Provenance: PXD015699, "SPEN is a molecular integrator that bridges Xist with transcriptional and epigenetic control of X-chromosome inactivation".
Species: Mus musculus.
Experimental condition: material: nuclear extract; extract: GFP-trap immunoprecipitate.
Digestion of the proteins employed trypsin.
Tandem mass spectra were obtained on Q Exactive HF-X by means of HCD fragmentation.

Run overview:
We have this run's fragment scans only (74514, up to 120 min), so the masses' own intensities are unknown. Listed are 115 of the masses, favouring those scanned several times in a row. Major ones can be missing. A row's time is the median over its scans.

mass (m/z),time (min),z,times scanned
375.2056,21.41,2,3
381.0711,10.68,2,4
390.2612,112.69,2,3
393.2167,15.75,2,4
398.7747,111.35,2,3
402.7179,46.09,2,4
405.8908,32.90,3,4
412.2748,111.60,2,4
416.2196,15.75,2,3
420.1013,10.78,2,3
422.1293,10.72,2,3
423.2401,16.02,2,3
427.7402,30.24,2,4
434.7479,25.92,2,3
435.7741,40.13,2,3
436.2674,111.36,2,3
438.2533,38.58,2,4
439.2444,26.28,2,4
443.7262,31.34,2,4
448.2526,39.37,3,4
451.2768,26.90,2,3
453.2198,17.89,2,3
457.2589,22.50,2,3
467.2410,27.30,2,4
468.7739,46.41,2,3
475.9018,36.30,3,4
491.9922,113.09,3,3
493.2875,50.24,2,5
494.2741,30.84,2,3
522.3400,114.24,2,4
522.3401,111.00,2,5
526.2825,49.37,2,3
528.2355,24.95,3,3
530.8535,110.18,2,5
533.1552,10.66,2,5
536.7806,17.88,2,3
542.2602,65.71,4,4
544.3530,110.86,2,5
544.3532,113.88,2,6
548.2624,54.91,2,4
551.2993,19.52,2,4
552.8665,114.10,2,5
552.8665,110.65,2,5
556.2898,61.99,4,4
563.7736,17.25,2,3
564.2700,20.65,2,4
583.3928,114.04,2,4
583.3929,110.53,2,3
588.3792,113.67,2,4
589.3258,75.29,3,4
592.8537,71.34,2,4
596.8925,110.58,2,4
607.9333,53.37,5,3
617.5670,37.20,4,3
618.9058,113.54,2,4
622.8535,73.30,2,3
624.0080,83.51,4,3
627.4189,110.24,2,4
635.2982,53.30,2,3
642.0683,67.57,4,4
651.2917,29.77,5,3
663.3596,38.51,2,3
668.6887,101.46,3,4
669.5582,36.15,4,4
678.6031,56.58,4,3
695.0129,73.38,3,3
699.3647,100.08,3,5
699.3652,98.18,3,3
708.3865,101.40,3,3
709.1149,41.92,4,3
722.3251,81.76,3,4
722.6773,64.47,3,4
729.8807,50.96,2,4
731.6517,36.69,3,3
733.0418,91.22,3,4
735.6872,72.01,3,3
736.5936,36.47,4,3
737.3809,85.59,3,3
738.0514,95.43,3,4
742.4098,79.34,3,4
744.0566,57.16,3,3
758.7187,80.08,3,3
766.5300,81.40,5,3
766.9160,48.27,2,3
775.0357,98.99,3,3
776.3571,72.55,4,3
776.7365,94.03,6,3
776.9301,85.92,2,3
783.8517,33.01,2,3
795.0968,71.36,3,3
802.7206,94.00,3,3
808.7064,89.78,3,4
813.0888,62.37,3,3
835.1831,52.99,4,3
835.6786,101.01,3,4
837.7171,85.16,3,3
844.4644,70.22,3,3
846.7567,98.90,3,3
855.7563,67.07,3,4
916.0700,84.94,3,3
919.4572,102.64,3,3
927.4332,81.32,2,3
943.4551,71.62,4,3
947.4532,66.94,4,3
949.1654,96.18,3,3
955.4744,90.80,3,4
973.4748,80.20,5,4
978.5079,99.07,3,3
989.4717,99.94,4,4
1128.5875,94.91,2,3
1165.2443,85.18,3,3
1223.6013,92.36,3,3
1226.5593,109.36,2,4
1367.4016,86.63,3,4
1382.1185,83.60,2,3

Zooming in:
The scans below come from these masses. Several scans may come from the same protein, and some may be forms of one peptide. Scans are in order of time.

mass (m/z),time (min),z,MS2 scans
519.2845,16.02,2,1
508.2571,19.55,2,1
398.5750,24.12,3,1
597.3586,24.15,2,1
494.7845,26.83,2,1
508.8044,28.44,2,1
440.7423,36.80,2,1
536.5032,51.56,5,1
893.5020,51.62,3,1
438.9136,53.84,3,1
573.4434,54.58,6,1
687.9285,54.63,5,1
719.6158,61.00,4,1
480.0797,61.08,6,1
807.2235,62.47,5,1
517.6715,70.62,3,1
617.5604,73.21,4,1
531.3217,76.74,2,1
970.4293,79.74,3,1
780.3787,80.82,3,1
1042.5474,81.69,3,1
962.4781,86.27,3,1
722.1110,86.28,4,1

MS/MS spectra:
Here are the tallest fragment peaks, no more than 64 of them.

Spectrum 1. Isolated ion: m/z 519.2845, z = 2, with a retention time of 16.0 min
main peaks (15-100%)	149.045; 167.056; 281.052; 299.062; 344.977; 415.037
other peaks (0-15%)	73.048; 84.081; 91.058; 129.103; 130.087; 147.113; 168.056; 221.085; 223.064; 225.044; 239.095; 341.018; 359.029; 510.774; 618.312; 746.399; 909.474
Potential peptides:
  KYKDIQDK (prob. 90%)
From: Structural maintenance of chromosomes protein 6 (Smc6, Q924W5)
Peak labels: {"84.081": "Imm-K-NH3", "129.103": "y1-H2O", "130.087": "y1-NH3", "147.113": "y1", "510.774": "precursor-NH3 2+", "618.312": "y5", "746.399": "y6", "909.474": "y7"}

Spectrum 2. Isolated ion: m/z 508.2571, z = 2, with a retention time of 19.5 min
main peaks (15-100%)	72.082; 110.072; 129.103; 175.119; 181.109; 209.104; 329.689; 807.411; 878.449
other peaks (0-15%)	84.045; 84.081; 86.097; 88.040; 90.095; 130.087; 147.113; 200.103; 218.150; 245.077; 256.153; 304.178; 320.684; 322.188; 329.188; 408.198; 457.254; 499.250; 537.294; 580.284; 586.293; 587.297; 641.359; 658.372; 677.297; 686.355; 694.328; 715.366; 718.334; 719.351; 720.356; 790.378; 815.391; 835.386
Potential peptides:
  HALNYNQR (prob. 99%)
From: Structural maintenance of chromosomes protein 6 (Smc6, Q924W5)
Peak labels: {"84.045": "Imm-Q-NH3", "86.097": "Imm-L/I", "110.072": "Imm-H", "175.119": "y1", "181.109": "a2", "209.104": "b2", "304.178": "b3-H2O", "322.188": "b3", "499.250": "precursor-H2O 2+", "580.284": "y4", "677.297": "y5-NH3", "694.328": "y5", "790.378": "y6-NH3", "807.411": "y6", "878.449": "y7"}

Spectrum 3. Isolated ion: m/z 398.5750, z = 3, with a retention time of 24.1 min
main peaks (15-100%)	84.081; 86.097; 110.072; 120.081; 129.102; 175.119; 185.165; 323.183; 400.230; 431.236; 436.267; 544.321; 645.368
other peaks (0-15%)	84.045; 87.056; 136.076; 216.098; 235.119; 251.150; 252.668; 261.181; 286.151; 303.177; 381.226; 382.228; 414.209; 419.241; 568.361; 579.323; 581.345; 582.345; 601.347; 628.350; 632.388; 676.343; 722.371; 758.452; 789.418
Potential peptides:
  KGHIITLQQR (prob. 99%)
From: Structural maintenance of chromosomes protein 6 (Smc6, Q924W5)
Peak labels: {"84.045": "Imm-Q-NH3", "84.081": "Imm-K-NH3", "86.097": "Imm-L/I", "110.072": "Imm-H", "175.119": "y1", "251.150": "int HI", "286.151": "y2-NH3", "303.177": "y2", "323.183": "b3", "414.209": "y3-NH3", "419.241": "b4-NH3", "431.236": "y3", "436.267": "b4", "544.321": "y4", "632.388": "b6-H2O", "645.368": "y5", "758.452": "y6"}

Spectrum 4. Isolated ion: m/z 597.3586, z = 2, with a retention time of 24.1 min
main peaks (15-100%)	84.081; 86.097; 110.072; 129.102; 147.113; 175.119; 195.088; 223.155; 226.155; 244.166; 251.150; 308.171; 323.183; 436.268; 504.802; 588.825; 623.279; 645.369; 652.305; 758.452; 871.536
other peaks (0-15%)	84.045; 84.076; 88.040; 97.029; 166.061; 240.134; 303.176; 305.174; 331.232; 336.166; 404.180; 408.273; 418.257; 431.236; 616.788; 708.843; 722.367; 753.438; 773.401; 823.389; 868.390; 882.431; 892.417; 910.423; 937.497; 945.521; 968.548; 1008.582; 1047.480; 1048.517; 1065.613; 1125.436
The same neutral mass as scan 3, in a different charge state and at about the same time. Recurring here: scan 3's b3, b4, y1, y2, y3, y5 and y6.
Potential peptides:
  KGHIITLQQR (prob. 99%)
From: Structural maintenance of chromosomes protein 6 (Smc6, Q924W5)
Peak labels: {"84.045": "Imm-Q-NH3", "84.081": "Imm-K-NH3", "86.097": "Imm-L/I", "110.072": "Imm-H", "175.119": "y1", "195.088": "int GH", "223.155": "int HI-CO", "251.150": "int HI", "303.176": "y2", "305.174": "b3-H2O", "308.171": "int GHI", "323.183": "b3", "408.273": "a4", "418.257": "b4-H2O", "431.236": "y3", "436.268": "b4", "504.802": "y8 2+", "645.369": "y5", "758.452": "y6", "871.536": "y7", "1008.582": "y8", "1065.613": "y9"}

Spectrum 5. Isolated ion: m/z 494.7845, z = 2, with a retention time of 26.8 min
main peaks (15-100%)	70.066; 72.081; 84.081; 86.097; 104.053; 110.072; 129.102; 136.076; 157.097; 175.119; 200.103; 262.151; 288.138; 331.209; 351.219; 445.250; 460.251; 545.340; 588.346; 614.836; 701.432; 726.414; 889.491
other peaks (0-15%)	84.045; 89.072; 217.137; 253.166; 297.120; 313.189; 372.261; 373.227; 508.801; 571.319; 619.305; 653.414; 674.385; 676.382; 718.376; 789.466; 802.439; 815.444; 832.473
Potential peptides:
  VGMLKEGVR (prob. 99%)
From: Steroid hormone receptor ERR2 (Esrrb, Q61539) (or a close relative)
Peak labels: {"72.081": "Imm-V", "84.045": "Imm-E-H2O", "84.081": "Imm-K-NH3", "86.097": "Imm-L/I", "104.053": "Imm-M", "129.102": "a2", "157.097": "b2", "175.119": "y1", "288.138": "b3", "331.209": "y3", "351.219": "y6 2+", "373.227": "int MLK", "445.250": "y8 2+", "460.251": "y4", "571.319": "y5-NH3", "588.346": "y5", "701.432": "y6", "815.444": "y7-NH3", "832.473": "y7", "889.491": "y8"}

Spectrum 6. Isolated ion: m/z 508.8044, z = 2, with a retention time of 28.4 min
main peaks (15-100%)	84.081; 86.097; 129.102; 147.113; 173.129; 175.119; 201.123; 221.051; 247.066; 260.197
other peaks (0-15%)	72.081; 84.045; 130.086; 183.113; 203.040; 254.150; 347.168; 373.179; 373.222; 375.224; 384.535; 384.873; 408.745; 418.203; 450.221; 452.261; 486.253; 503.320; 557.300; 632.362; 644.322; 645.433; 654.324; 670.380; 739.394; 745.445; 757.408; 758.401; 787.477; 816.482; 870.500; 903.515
Potential peptides:
  LSALEKDIK (prob. 99%)
From: Structural maintenance of chromosomes protein 6 (Smc6, Q924W5)
Peak labels: {"84.045": "Imm-E-H2O", "84.081": "Imm-K-NH3", "86.097": "Imm-L/I", "129.102": "y1-H2O", "130.086": "y1-NH3", "147.113": "y1", "173.129": "a2", "183.113": "b2-H2O", "201.123": "b2", "254.150": "b3-H2O", "260.197": "y2", "373.222": "y6 2+", "375.224": "y3", "408.745": "y7 2+", "452.261": "y8 2+", "486.253": "int LEKD", "503.320": "y4", "632.362": "y5", "739.394": "b7-H2O", "745.445": "y6", "757.408": "b7", "816.482": "y7", "870.500": "b8", "903.515": "y8"}

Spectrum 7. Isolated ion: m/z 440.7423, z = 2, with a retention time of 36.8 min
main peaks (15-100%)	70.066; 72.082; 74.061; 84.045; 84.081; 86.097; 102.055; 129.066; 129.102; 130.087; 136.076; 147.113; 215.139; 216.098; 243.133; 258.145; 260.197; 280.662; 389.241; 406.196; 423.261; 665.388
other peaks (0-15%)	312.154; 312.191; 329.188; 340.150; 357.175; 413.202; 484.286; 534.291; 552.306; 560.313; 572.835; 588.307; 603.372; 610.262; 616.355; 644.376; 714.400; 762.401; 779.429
Potential peptides:
  TNLEYLK (prob. 99%)
From: Structural maintenance of chromosomes protein 6 (Smc6, Q924W5)
Peak labels: {"74.061": "a1", "84.045": "Imm-E-H2O", "84.081": "Imm-K-NH3", "86.097": "Imm-L/I", "102.055": "Imm-E", "129.102": "y1-H2O", "130.087": "y1-NH3", "136.076": "Imm-Y", "147.113": "y1", "215.139": "int LE-CO", "216.098": "b2", "243.133": "int LE", "260.197": "y2", "312.154": "b3-NH3", "357.175": "int NLE", "406.196": "int LEY", "423.261": "y3", "534.291": "y4-H2O", "552.306": "y4", "665.388": "y5", "762.401": "y6-NH3", "779.429": "y6"}

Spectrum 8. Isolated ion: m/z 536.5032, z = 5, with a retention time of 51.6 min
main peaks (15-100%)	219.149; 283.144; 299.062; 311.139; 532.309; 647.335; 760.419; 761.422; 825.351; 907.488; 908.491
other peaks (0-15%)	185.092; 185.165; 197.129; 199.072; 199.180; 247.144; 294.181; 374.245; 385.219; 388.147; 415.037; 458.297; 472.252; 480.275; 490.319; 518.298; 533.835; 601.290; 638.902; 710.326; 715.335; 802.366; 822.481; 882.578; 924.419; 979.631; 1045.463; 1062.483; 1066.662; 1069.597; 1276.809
Potential peptides:
  RLDSENSPYLNLPISPPAKKPLTK (prob. 90%)
From: Steroid hormone receptor ERR2 (Esrrb, Q61539)
Peak labels: {"385.219": "b3", "458.297": "y4", "472.252": "b4", "490.319": "y9 2+", "533.835": "y10 2+", "601.290": "b5", "638.902": "y12 2+", "715.335": "b6", "802.366": "b7", "882.578": "y8", "979.631": "y9", "1045.463": "b9-NH3", "1062.483": "b9", "1066.662": "y10", "1276.809": "y12"}
Further peaks fit a co-eluting peptide: YFIDSANLK/2 at m/z 535.78, with b2 311.139, y5 532.309, y6 647.335, y7 760.419, y8 907.488

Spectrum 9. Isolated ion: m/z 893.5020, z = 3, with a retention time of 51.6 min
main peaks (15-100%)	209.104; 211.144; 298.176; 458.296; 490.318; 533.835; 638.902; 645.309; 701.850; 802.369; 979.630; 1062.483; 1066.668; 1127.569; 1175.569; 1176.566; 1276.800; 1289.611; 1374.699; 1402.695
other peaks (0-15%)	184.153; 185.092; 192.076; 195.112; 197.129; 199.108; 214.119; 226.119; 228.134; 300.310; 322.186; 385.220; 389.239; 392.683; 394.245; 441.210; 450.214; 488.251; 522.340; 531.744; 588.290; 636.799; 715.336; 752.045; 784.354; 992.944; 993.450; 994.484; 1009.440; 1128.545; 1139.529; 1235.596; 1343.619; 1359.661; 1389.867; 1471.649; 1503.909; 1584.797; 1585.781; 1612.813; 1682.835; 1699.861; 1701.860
The same neutral mass as scan 8, at another charge and at about the same time. Recurring here: scan 8's b9, y4, y9, y9 2+, y10, y10 2+, y12 and y12 2+.
Potential peptides:
  RLDSENSPYLNLPISPPAKKPLTK (prob. 90%)
From: Steroid hormone receptor ERR2 (Esrrb, Q61539)
Peak labels: {"185.092": "int SP", "195.112": "int PP", "211.144": "int LP", "228.134": "int LN", "298.176": "int PIS", "385.220": "b3", "392.683": "b7-H2O 2+", "394.245": "int PPAK", "441.210": "b8-H2O 2+", "450.214": "b8 2+", "458.296": "y4", "488.251": "int PYLN", "490.318": "y9 2+", "522.340": "int PPAKK", "531.744": "b9 2+", "533.835": "y10 2+", "588.290": "b10 2+", "636.799": "b11-NH3 2+", "638.902": "y12 2+", "645.309": "b11 2+", "701.850": "b12 2+", "715.336": "b6", "784.354": "b7-H2O", "802.369": "b7", "979.630": "y9", "1062.483": "b9", "1066.668": "y10", "1175.569": "b10", "1176.566": "b10 iso1", "1276.800": "y12", "1289.611": "b11", "1374.699": "a12", "1402.695": "b12", "1682.835": "b15-NH3", "1699.861": "b15"}

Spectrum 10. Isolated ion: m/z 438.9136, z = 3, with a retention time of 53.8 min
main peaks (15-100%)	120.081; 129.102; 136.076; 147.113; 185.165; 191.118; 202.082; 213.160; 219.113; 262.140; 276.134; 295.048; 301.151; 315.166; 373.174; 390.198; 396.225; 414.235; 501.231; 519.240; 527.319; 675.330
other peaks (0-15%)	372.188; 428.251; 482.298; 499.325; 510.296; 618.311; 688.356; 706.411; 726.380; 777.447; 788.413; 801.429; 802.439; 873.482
Potential peptides:
  IVSNLLGVEQDK (prob. 99%)
From: Steroid hormone receptor ERR2 (Esrrb, Q61539)
Peak labels: {"129.102": "y1-H2O", "147.113": "y1", "185.165": "a2", "202.082": "int SN", "213.160": "b2", "262.140": "y2", "301.151": "int VSN", "315.166": "int SNL", "372.188": "y3-H2O", "373.174": "y3-NH3", "390.198": "y3", "396.225": "b4-H2O", "414.235": "b4", "428.251": "int SNLL", "499.325": "a5", "501.231": "y4-H2O", "510.296": "b5-NH3", "519.240": "y4", "527.319": "b5", "618.311": "y5", "675.330": "y6", "788.413": "y7"}

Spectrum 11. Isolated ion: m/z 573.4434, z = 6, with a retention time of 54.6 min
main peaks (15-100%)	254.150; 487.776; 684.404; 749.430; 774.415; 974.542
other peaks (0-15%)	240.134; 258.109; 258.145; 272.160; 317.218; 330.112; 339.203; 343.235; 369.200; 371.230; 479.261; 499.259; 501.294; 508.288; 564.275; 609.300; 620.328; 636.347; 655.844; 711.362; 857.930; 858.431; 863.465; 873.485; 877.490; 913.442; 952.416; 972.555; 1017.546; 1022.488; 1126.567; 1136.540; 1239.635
Potential peptides:
  ALQDQEHTVNQEAEQFEQAIEKDKQEHGR (prob. 90%)
From: Structural maintenance of chromosomes protein 6 (Smc6, Q924W5)
Peak labels: {"369.200": "y3", "499.259": "y8 2+", "620.328": "y10 2+", "655.844": "y11 2+", "711.362": "y12-NH3 2+", "857.930": "y14 2+", "858.431": "y14 2+ iso1", "913.442": "y15-NH3 2+", "1022.488": "b9", "1126.567": "y9", "1136.540": "b10", "1239.635": "y10"}

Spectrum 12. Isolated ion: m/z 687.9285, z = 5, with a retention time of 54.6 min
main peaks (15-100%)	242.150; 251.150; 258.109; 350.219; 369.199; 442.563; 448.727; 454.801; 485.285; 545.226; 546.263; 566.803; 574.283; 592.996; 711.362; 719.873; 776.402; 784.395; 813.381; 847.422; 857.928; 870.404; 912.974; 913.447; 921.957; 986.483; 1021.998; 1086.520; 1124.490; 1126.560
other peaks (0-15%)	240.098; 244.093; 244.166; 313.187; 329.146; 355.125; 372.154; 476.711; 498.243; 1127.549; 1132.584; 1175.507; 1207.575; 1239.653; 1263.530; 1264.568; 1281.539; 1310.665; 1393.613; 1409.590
The same neutral mass as scan 11, at another charge and at about the same time. Shared peaks include that scan's y3, y9, y10 and y14 2+.
Potential peptides:
  ALQDQEHTVNQEAEQFEQAIEKDKQEHGR (prob. 99%)
From: Structural maintenance of chromosomes protein 6 (Smc6, Q924W5)
Peak labels: {"240.098": "int QE-H2O", "242.150": "int LQ", "244.093": "int QD", "258.109": "int QE", "313.187": "b3", "329.146": "int QEA", "369.199": "y3", "372.154": "int QDQ", "498.243": "y4", "711.362": "y12-NH3 2+", "719.873": "y12 2+", "784.395": "y13 2+", "857.928": "y14 2+", "913.447": "y15-NH3 2+", "921.957": "y15 2+", "986.483": "y16 2+", "1021.998": "y17 2+", "1086.520": "y18 2+", "1126.560": "y9", "1207.575": "y20 2+", "1239.653": "y10"}

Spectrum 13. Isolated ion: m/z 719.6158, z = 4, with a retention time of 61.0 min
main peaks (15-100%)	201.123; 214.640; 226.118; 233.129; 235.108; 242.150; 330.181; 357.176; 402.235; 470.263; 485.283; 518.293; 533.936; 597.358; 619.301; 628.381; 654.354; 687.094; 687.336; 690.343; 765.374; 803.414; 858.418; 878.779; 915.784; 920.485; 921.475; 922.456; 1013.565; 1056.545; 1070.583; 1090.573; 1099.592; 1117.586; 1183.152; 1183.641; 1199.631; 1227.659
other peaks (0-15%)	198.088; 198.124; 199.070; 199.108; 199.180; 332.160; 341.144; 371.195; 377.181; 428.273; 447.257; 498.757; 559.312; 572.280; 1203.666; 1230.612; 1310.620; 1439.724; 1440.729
Potential peptides:
  LQDLLHEALQDYELSQRHEEPRR (prob. 90%)
From: Steroid hormone receptor ERR2 (Esrrb, Q61539)
Peak labels: {"214.640": "y3 2+", "242.150": "b2", "357.176": "b3", "428.273": "y3", "470.263": "b4", "485.283": "int LSQR", "533.936": "y12 3+", "572.280": "y13 3+", "654.354": "y10 2+", "878.779": "y21 3+", "920.485": "b8", "921.475": "y22 3+", "1439.724": "b12", "1440.729": "b12 iso1"}

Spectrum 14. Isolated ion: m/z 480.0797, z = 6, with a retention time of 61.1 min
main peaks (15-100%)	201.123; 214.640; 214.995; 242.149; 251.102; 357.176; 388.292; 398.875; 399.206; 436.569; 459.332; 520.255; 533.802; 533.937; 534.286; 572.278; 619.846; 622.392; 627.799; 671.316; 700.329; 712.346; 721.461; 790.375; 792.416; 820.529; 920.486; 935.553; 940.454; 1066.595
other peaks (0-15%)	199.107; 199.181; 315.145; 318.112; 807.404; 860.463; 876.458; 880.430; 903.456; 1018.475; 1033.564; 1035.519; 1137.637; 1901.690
Same neutral mass as scan 13, at another charge and at about the same time. Shared peaks include scan 13's b2, b3, b8, y3 2+, y12 3+ and y13 3+.
Potential peptides:
  LQDLLHEALQDYELSQRHEEPRR (prob. 90%)
From: Steroid hormone receptor ERR2 (Esrrb, Q61539)
Peak labels: {"214.640": "y3 2+", "242.149": "b2", "357.176": "b3", "398.875": "y9 3+", "399.206": "y9 3+ iso1", "436.569": "y10 3+", "533.937": "y12 3+", "572.278": "y13 3+", "903.456": "b8-NH3", "920.486": "b8", "940.454": "b16-NH3 2+", "1033.564": "b9"}

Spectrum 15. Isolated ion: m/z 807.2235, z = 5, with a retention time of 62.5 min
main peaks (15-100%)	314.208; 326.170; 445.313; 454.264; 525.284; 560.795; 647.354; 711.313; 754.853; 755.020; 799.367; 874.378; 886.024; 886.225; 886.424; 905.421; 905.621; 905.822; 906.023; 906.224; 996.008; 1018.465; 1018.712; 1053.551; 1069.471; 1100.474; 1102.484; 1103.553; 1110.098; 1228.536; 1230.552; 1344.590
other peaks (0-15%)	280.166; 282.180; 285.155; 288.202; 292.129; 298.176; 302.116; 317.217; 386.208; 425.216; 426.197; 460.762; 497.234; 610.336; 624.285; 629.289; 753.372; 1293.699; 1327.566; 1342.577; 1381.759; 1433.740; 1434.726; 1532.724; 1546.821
Potential peptides: unidentified

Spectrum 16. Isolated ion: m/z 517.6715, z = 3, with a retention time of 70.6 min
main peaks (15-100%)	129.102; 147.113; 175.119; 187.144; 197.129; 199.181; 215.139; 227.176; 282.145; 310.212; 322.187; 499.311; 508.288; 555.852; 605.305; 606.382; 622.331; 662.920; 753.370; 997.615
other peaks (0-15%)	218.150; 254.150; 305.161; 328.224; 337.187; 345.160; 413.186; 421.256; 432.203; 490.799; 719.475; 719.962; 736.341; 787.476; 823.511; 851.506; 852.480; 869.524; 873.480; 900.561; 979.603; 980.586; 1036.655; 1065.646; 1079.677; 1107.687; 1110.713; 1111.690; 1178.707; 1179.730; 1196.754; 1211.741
Potential peptides:
  LLLTLPLLRQTAAK (prob. 99%)
From: Steroid hormone receptor ERR2 (Esrrb, Q61539)
Peak labels: {"129.102": "y1-H2O", "147.113": "y1", "187.144": "int LT-CO", "197.129": "int LT-H2O", "199.181": "a2", "215.139": "int LT", "218.150": "y2", "227.176": "b2", "310.212": "int LLT-H2O", "328.224": "int LLT", "490.799": "y9-NH3 2+", "499.311": "y9 2+", "555.852": "y10 2+", "606.382": "y11 2+", "662.920": "y12 2+", "787.476": "y7", "900.561": "y8", "979.603": "y9-H2O", "980.586": "y9-NH3", "997.615": "y9", "1110.713": "y10", "1211.741": "y11"}

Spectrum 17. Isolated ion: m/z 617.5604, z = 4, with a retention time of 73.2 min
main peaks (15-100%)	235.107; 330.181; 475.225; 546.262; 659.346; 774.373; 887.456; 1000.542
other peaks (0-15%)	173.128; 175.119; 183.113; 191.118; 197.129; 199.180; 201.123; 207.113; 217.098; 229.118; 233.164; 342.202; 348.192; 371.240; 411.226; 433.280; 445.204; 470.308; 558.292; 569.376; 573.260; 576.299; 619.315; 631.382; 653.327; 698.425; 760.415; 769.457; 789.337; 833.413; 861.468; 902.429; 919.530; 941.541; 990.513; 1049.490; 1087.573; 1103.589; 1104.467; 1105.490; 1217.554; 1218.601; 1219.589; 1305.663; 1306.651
Potential peptides:
  FLSRDVDSEISDLETEIENKK (prob. 98%)
From: Structural maintenance of chromosomes protein 6 (Smc6, Q924W5)
Peak labels: {"173.128": "int LS-CO", "183.113": "int LS-H2O", "201.123": "int LS", "229.118": "int DL", "233.164": "a2", "330.181": "b3-H2O", "348.192": "b3", "371.240": "y3-H2O", "619.315": "b5", "631.382": "y5", "653.327": "y11 2+", "760.415": "y6", "774.373": "b20 3+", "833.413": "b7", "861.468": "y7", "902.429": "b8-H2O", "990.513": "y8", "1049.490": "b9", "1103.589": "y9", "1218.601": "y10", "1305.663": "y11"}
Further peaks fit a co-eluting peptide: FSLIDLAGNER/2 at m/z 617.82, with y1 175.119, b2 235.107, y4 475.225, y5 546.262, b5 576.299, y6 659.346, y8 887.456, y9 1000.542, y10 1087.573

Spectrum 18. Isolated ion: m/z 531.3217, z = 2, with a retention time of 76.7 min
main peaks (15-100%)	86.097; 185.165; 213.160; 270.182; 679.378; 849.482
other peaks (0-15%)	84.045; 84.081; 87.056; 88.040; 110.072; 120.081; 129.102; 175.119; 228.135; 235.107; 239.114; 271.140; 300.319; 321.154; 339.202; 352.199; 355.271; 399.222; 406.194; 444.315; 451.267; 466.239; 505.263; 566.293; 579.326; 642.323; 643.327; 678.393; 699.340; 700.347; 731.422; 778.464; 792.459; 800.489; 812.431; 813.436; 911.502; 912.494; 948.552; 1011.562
Potential peptides:
  LVGLLDLYR (prob. 99%)
From: Steroid hormone receptor ERR2 (Esrrb, Q61539)
Peak labels: {"86.097": "Imm-L/I", "88.040": "Imm-D", "175.119": "y1", "185.165": "a2", "213.160": "b2", "270.182": "b3", "321.154": "y2-NH3", "399.222": "int GLLD", "451.267": "y3", "505.263": "int LDLY", "566.293": "y4", "679.378": "y5", "792.459": "y6", "849.482": "y7", "948.552": "y8"}

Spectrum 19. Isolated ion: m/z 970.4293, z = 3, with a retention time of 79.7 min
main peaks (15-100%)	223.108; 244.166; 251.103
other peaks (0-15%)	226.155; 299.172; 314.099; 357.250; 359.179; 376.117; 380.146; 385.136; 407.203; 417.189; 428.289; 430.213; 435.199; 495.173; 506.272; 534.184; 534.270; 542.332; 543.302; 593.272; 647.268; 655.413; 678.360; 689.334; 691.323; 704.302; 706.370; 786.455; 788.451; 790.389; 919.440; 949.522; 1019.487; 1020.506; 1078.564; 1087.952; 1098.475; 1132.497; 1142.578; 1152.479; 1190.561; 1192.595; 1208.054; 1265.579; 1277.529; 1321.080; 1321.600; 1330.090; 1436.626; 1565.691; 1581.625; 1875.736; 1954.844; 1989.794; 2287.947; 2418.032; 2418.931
Potential peptides:
  SYEDCTSGIM[+15.9949]E[-18.0106]DSAIKCEYMLNAIPK (prob. 10%)
  SYEDCTS[-18.0106]GIM[+15.9949]EDSAIKCEYMLNAIPK (prob. 10%)
  SYEDCTSGIM[+15.9949]ED[-18.0106]SAIKCEYMLNAIPK (prob. 10%)
  SYEDCTSGIM[+15.9949]EDS[-18.0106]AIKCEYMLNAIPK (prob. 10%)
These differ only in where the modification sits.
From: Steroid hormone receptor ERR2 (Esrrb, Q61539), if the peptide is right
Peak labels (top candidate): {"223.108": "a2", "226.155": "y2-H2O", "244.166": "y2", "251.103": "b2", "299.172": "int LNA", "314.099": "int E[-18.0106]DS", "357.250": "y3", "380.146": "b3", "385.136": "int E[-18.0106]DSA", "428.289": "y4", "430.213": "int MLNA", "495.173": "b4", "542.332": "y5", "655.413": "y6", "786.455": "y7", "949.522": "y8", "1078.564": "y9", "1208.054": "y22 2+", "1265.579": "y23 2+", "1321.080": "y24-H2O 2+", "1330.090": "y24 2+"}

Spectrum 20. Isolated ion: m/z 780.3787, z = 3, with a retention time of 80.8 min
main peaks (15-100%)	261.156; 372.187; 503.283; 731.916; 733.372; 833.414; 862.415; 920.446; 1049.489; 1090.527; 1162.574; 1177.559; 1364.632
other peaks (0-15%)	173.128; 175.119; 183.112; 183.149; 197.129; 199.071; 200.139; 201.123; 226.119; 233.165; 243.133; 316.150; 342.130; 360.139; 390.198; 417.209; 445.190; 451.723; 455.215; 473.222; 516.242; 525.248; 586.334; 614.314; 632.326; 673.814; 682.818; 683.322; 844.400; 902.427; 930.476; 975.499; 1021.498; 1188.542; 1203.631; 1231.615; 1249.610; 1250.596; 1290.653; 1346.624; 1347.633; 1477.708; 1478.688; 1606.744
Against scan 17, this peptide measures about 128.10 Da lighter. Recurring here: scan 17's b7 and b9. Moved by the same mass: scan 17's y5 to 503.283 (y4 here), y6 to 632.326 (y5 here), y7 to 733.372 (y6 here), y8 to 862.415 (y7 here), y9 to 975.499 (y8 here).
Potential peptides:
  FLSRDVDSEISDLETEIENK (prob. 99%)
From: Structural maintenance of chromosomes protein 6 (Smc6, Q924W5)
Peak labels: {"173.128": "int LS-CO", "183.112": "int LS-H2O", "201.123": "int LS", "233.165": "a2", "243.133": "int EI", "261.156": "b2", "316.150": "int ISD", "342.130": "int ETE-H2O", "360.139": "int ETE", "372.187": "y3-H2O", "390.198": "y3", "417.209": "b7 2+", "445.190": "int DSEI", "451.723": "b8-H2O 2+", "473.222": "int LETE", "503.283": "y4", "516.242": "b9-H2O 2+", "525.248": "b9 2+", "614.314": "y5-H2O", "632.326": "y5", "673.814": "b12-H2O 2+", "682.818": "b12 2+", "683.322": "b12 2+ iso1", "733.372": "y6", "833.414": "b7", "844.400": "y7-H2O", "862.415": "y7", "920.446": "b8", "975.499": "y8", "1021.498": "a9", "1049.489": "b9", "1090.527": "y9", "1162.574": "b10", "1177.559": "y10", "1249.610": "b11", "1290.653": "y11", "1346.624": "b12-H2O", "1347.633": "b12-H2O iso1", "1364.632": "b12", "1477.708": "b13"}

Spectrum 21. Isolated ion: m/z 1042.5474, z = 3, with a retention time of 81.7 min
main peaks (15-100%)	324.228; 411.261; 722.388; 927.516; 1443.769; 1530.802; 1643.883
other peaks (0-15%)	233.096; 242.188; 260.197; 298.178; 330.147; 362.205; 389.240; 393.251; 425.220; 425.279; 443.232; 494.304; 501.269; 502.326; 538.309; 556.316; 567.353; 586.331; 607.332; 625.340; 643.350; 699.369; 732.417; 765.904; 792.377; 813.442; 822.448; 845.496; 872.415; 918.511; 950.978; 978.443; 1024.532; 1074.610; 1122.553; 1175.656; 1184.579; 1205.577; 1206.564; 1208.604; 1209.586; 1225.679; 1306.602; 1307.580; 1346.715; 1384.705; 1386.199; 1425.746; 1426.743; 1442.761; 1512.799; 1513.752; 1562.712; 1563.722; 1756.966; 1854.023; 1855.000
Potential peptides:
  LKINQLSELADPLKDELNLADSEVDSQK (prob. 90%)
From: Structural maintenance of chromosomes protein 6 (Smc6, Q924W5)
Peak labels: {"242.188": "b2", "362.205": "y3", "792.377": "y7", "950.978": "y17 2+", "978.443": "y9", "1074.610": "b19 2+", "1205.577": "y11", "1208.604": "y22 2+", "1225.679": "b11", "1386.199": "y25 2+", "1562.712": "y14", "1563.722": "y14 iso1"}

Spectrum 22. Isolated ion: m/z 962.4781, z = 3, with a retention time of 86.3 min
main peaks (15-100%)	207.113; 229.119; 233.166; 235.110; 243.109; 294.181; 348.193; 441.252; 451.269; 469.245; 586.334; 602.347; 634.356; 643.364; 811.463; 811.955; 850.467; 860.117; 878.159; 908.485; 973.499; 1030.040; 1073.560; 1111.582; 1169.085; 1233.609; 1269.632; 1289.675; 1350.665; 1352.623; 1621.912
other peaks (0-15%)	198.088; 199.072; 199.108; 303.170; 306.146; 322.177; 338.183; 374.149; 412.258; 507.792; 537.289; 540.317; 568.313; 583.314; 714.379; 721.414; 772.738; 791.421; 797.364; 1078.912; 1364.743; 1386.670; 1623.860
Potential peptides:
  LAYAEDYIMDEEHSRLVGLLDLYR via the M+1 peak (prob. 90%)
From: Steroid hormone receptor ERR2 (Esrrb, Q61539)
Peak labels: {"306.146": "int AYA", "338.183": "y2", "348.193": "b3", "451.269": "y3", "721.414": "y12 2+", "850.467": "y14 2+", "973.499": "y16 2+", "1030.040": "y17 2+", "1111.582": "y18 2+", "1169.085": "y19 2+", "1233.609": "y20 2+", "1350.665": "y22 2+"}

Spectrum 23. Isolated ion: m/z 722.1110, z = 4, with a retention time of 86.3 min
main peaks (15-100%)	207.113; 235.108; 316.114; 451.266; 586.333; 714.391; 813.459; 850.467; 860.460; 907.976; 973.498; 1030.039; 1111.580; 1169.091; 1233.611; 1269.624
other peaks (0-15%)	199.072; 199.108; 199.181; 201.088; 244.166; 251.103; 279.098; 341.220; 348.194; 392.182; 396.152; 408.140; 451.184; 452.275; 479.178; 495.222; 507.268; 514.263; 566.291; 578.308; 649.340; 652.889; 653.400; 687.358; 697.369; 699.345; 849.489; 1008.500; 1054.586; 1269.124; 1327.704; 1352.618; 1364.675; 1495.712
Potential peptides:
  LAYAEDYIMDEEHSRLVGLLDLYR via the M+1 peak (prob. 99%)
From: Steroid hormone receptor ERR2 (Esrrb, Q61539)
Peak labels: {"201.088": "int AE", "207.113": "int AY-CO", "235.108": "int AY", "251.103": "int DY-CO", "279.098": "int DY", "316.114": "int AED", "348.194": "b3", "392.182": "int DYI", "396.152": "int EEH", "408.140": "int EDY", "451.266": "y3", "479.178": "int YAED", "566.291": "y4", "649.340": "y16 3+", "652.889": "y11 2+", "849.489": "y7", "850.467": "y14 2+", "907.976": "y15 2+", "973.498": "y16 2+", "1030.039": "y17 2+", "1111.580": "y18 2+", "1169.091": "y19 2+", "1233.611": "y20 2+", "1269.124": "y21 2+", "1269.624": "y21 2+ iso1"}

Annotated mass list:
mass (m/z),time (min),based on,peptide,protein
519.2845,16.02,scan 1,KYKDIQDK,Smc6
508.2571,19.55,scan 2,HALNYNQR,Smc6
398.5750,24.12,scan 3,KGHIITLQQR,Smc6
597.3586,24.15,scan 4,KGHIITLQQR,Smc6
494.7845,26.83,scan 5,VGMLKEGVR,Esrrb (or a close relative)
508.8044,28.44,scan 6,LSALEKDIK,Smc6
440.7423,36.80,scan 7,TNLEYLK,Smc6
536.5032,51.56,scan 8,RLDSENSPYLNLPISPPAKKPLTK,Esrrb
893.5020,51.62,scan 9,RLDSENSPYLNLPISPPAKKPLTK,Esrrb
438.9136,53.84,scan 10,IVSNLLGVEQDK,Esrrb
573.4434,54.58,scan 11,ALQDQEHTVNQEAEQFEQAIEKDKQEHGR,Smc6
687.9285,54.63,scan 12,ALQDQEHTVNQEAEQFEQAIEKDKQEHGR,Smc6
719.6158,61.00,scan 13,LQDLLHEALQDYELSQRHEEPRR,Esrrb
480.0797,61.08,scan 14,LQDLLHEALQDYELSQRHEEPRR,Esrrb
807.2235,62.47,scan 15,no label,-
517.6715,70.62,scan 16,LLLTLPLLRQTAAK,Esrrb
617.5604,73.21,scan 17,FLSRDVDSEISDLETEIENKK,Smc6
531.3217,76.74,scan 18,LVGLLDLYR,Esrrb
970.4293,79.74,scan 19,SYEDCTSGIM[+15.9949]E[-18.0106]DSAIKCEYMLNAIPK (only a guess),"Esrrb, if the peptide is right"
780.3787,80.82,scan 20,FLSRDVDSEISDLETEIENK,Smc6
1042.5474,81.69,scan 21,LKINQLSELADPLKDELNLADSEVDSQK,Smc6
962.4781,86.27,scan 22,LAYAEDYIMDEEHSRLVGLLDLYR via the M+1 peak,Esrrb
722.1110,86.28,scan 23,LAYAEDYIMDEEHSRLVGLLDLYR via the M+1 peak,Esrrb

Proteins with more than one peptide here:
- Scans 1, 2, 3, 4, 6, 7, 11, 12, 17, 20 and 21: 9 peptides of Structural maintenance of chromosomes protein 6 (Smc6, Q924W5). These scans cover residues 275-281, 330-337, 425-453, 463-470, 665-703 and 791-818 of its 1097 residues.
- Scans 5, 8, 9, 10, 13, 14, 16, 18, 22 and 23: 7 peptides of Steroid hormone receptor ERR2 (Esrrb, Q61539). These scans cover residues 166-174, 188-223, 299-322, 366-388 and 392-405 of its 433 residues. 1 of the peptides could also come from a close relative. Scan 19 may belong here too.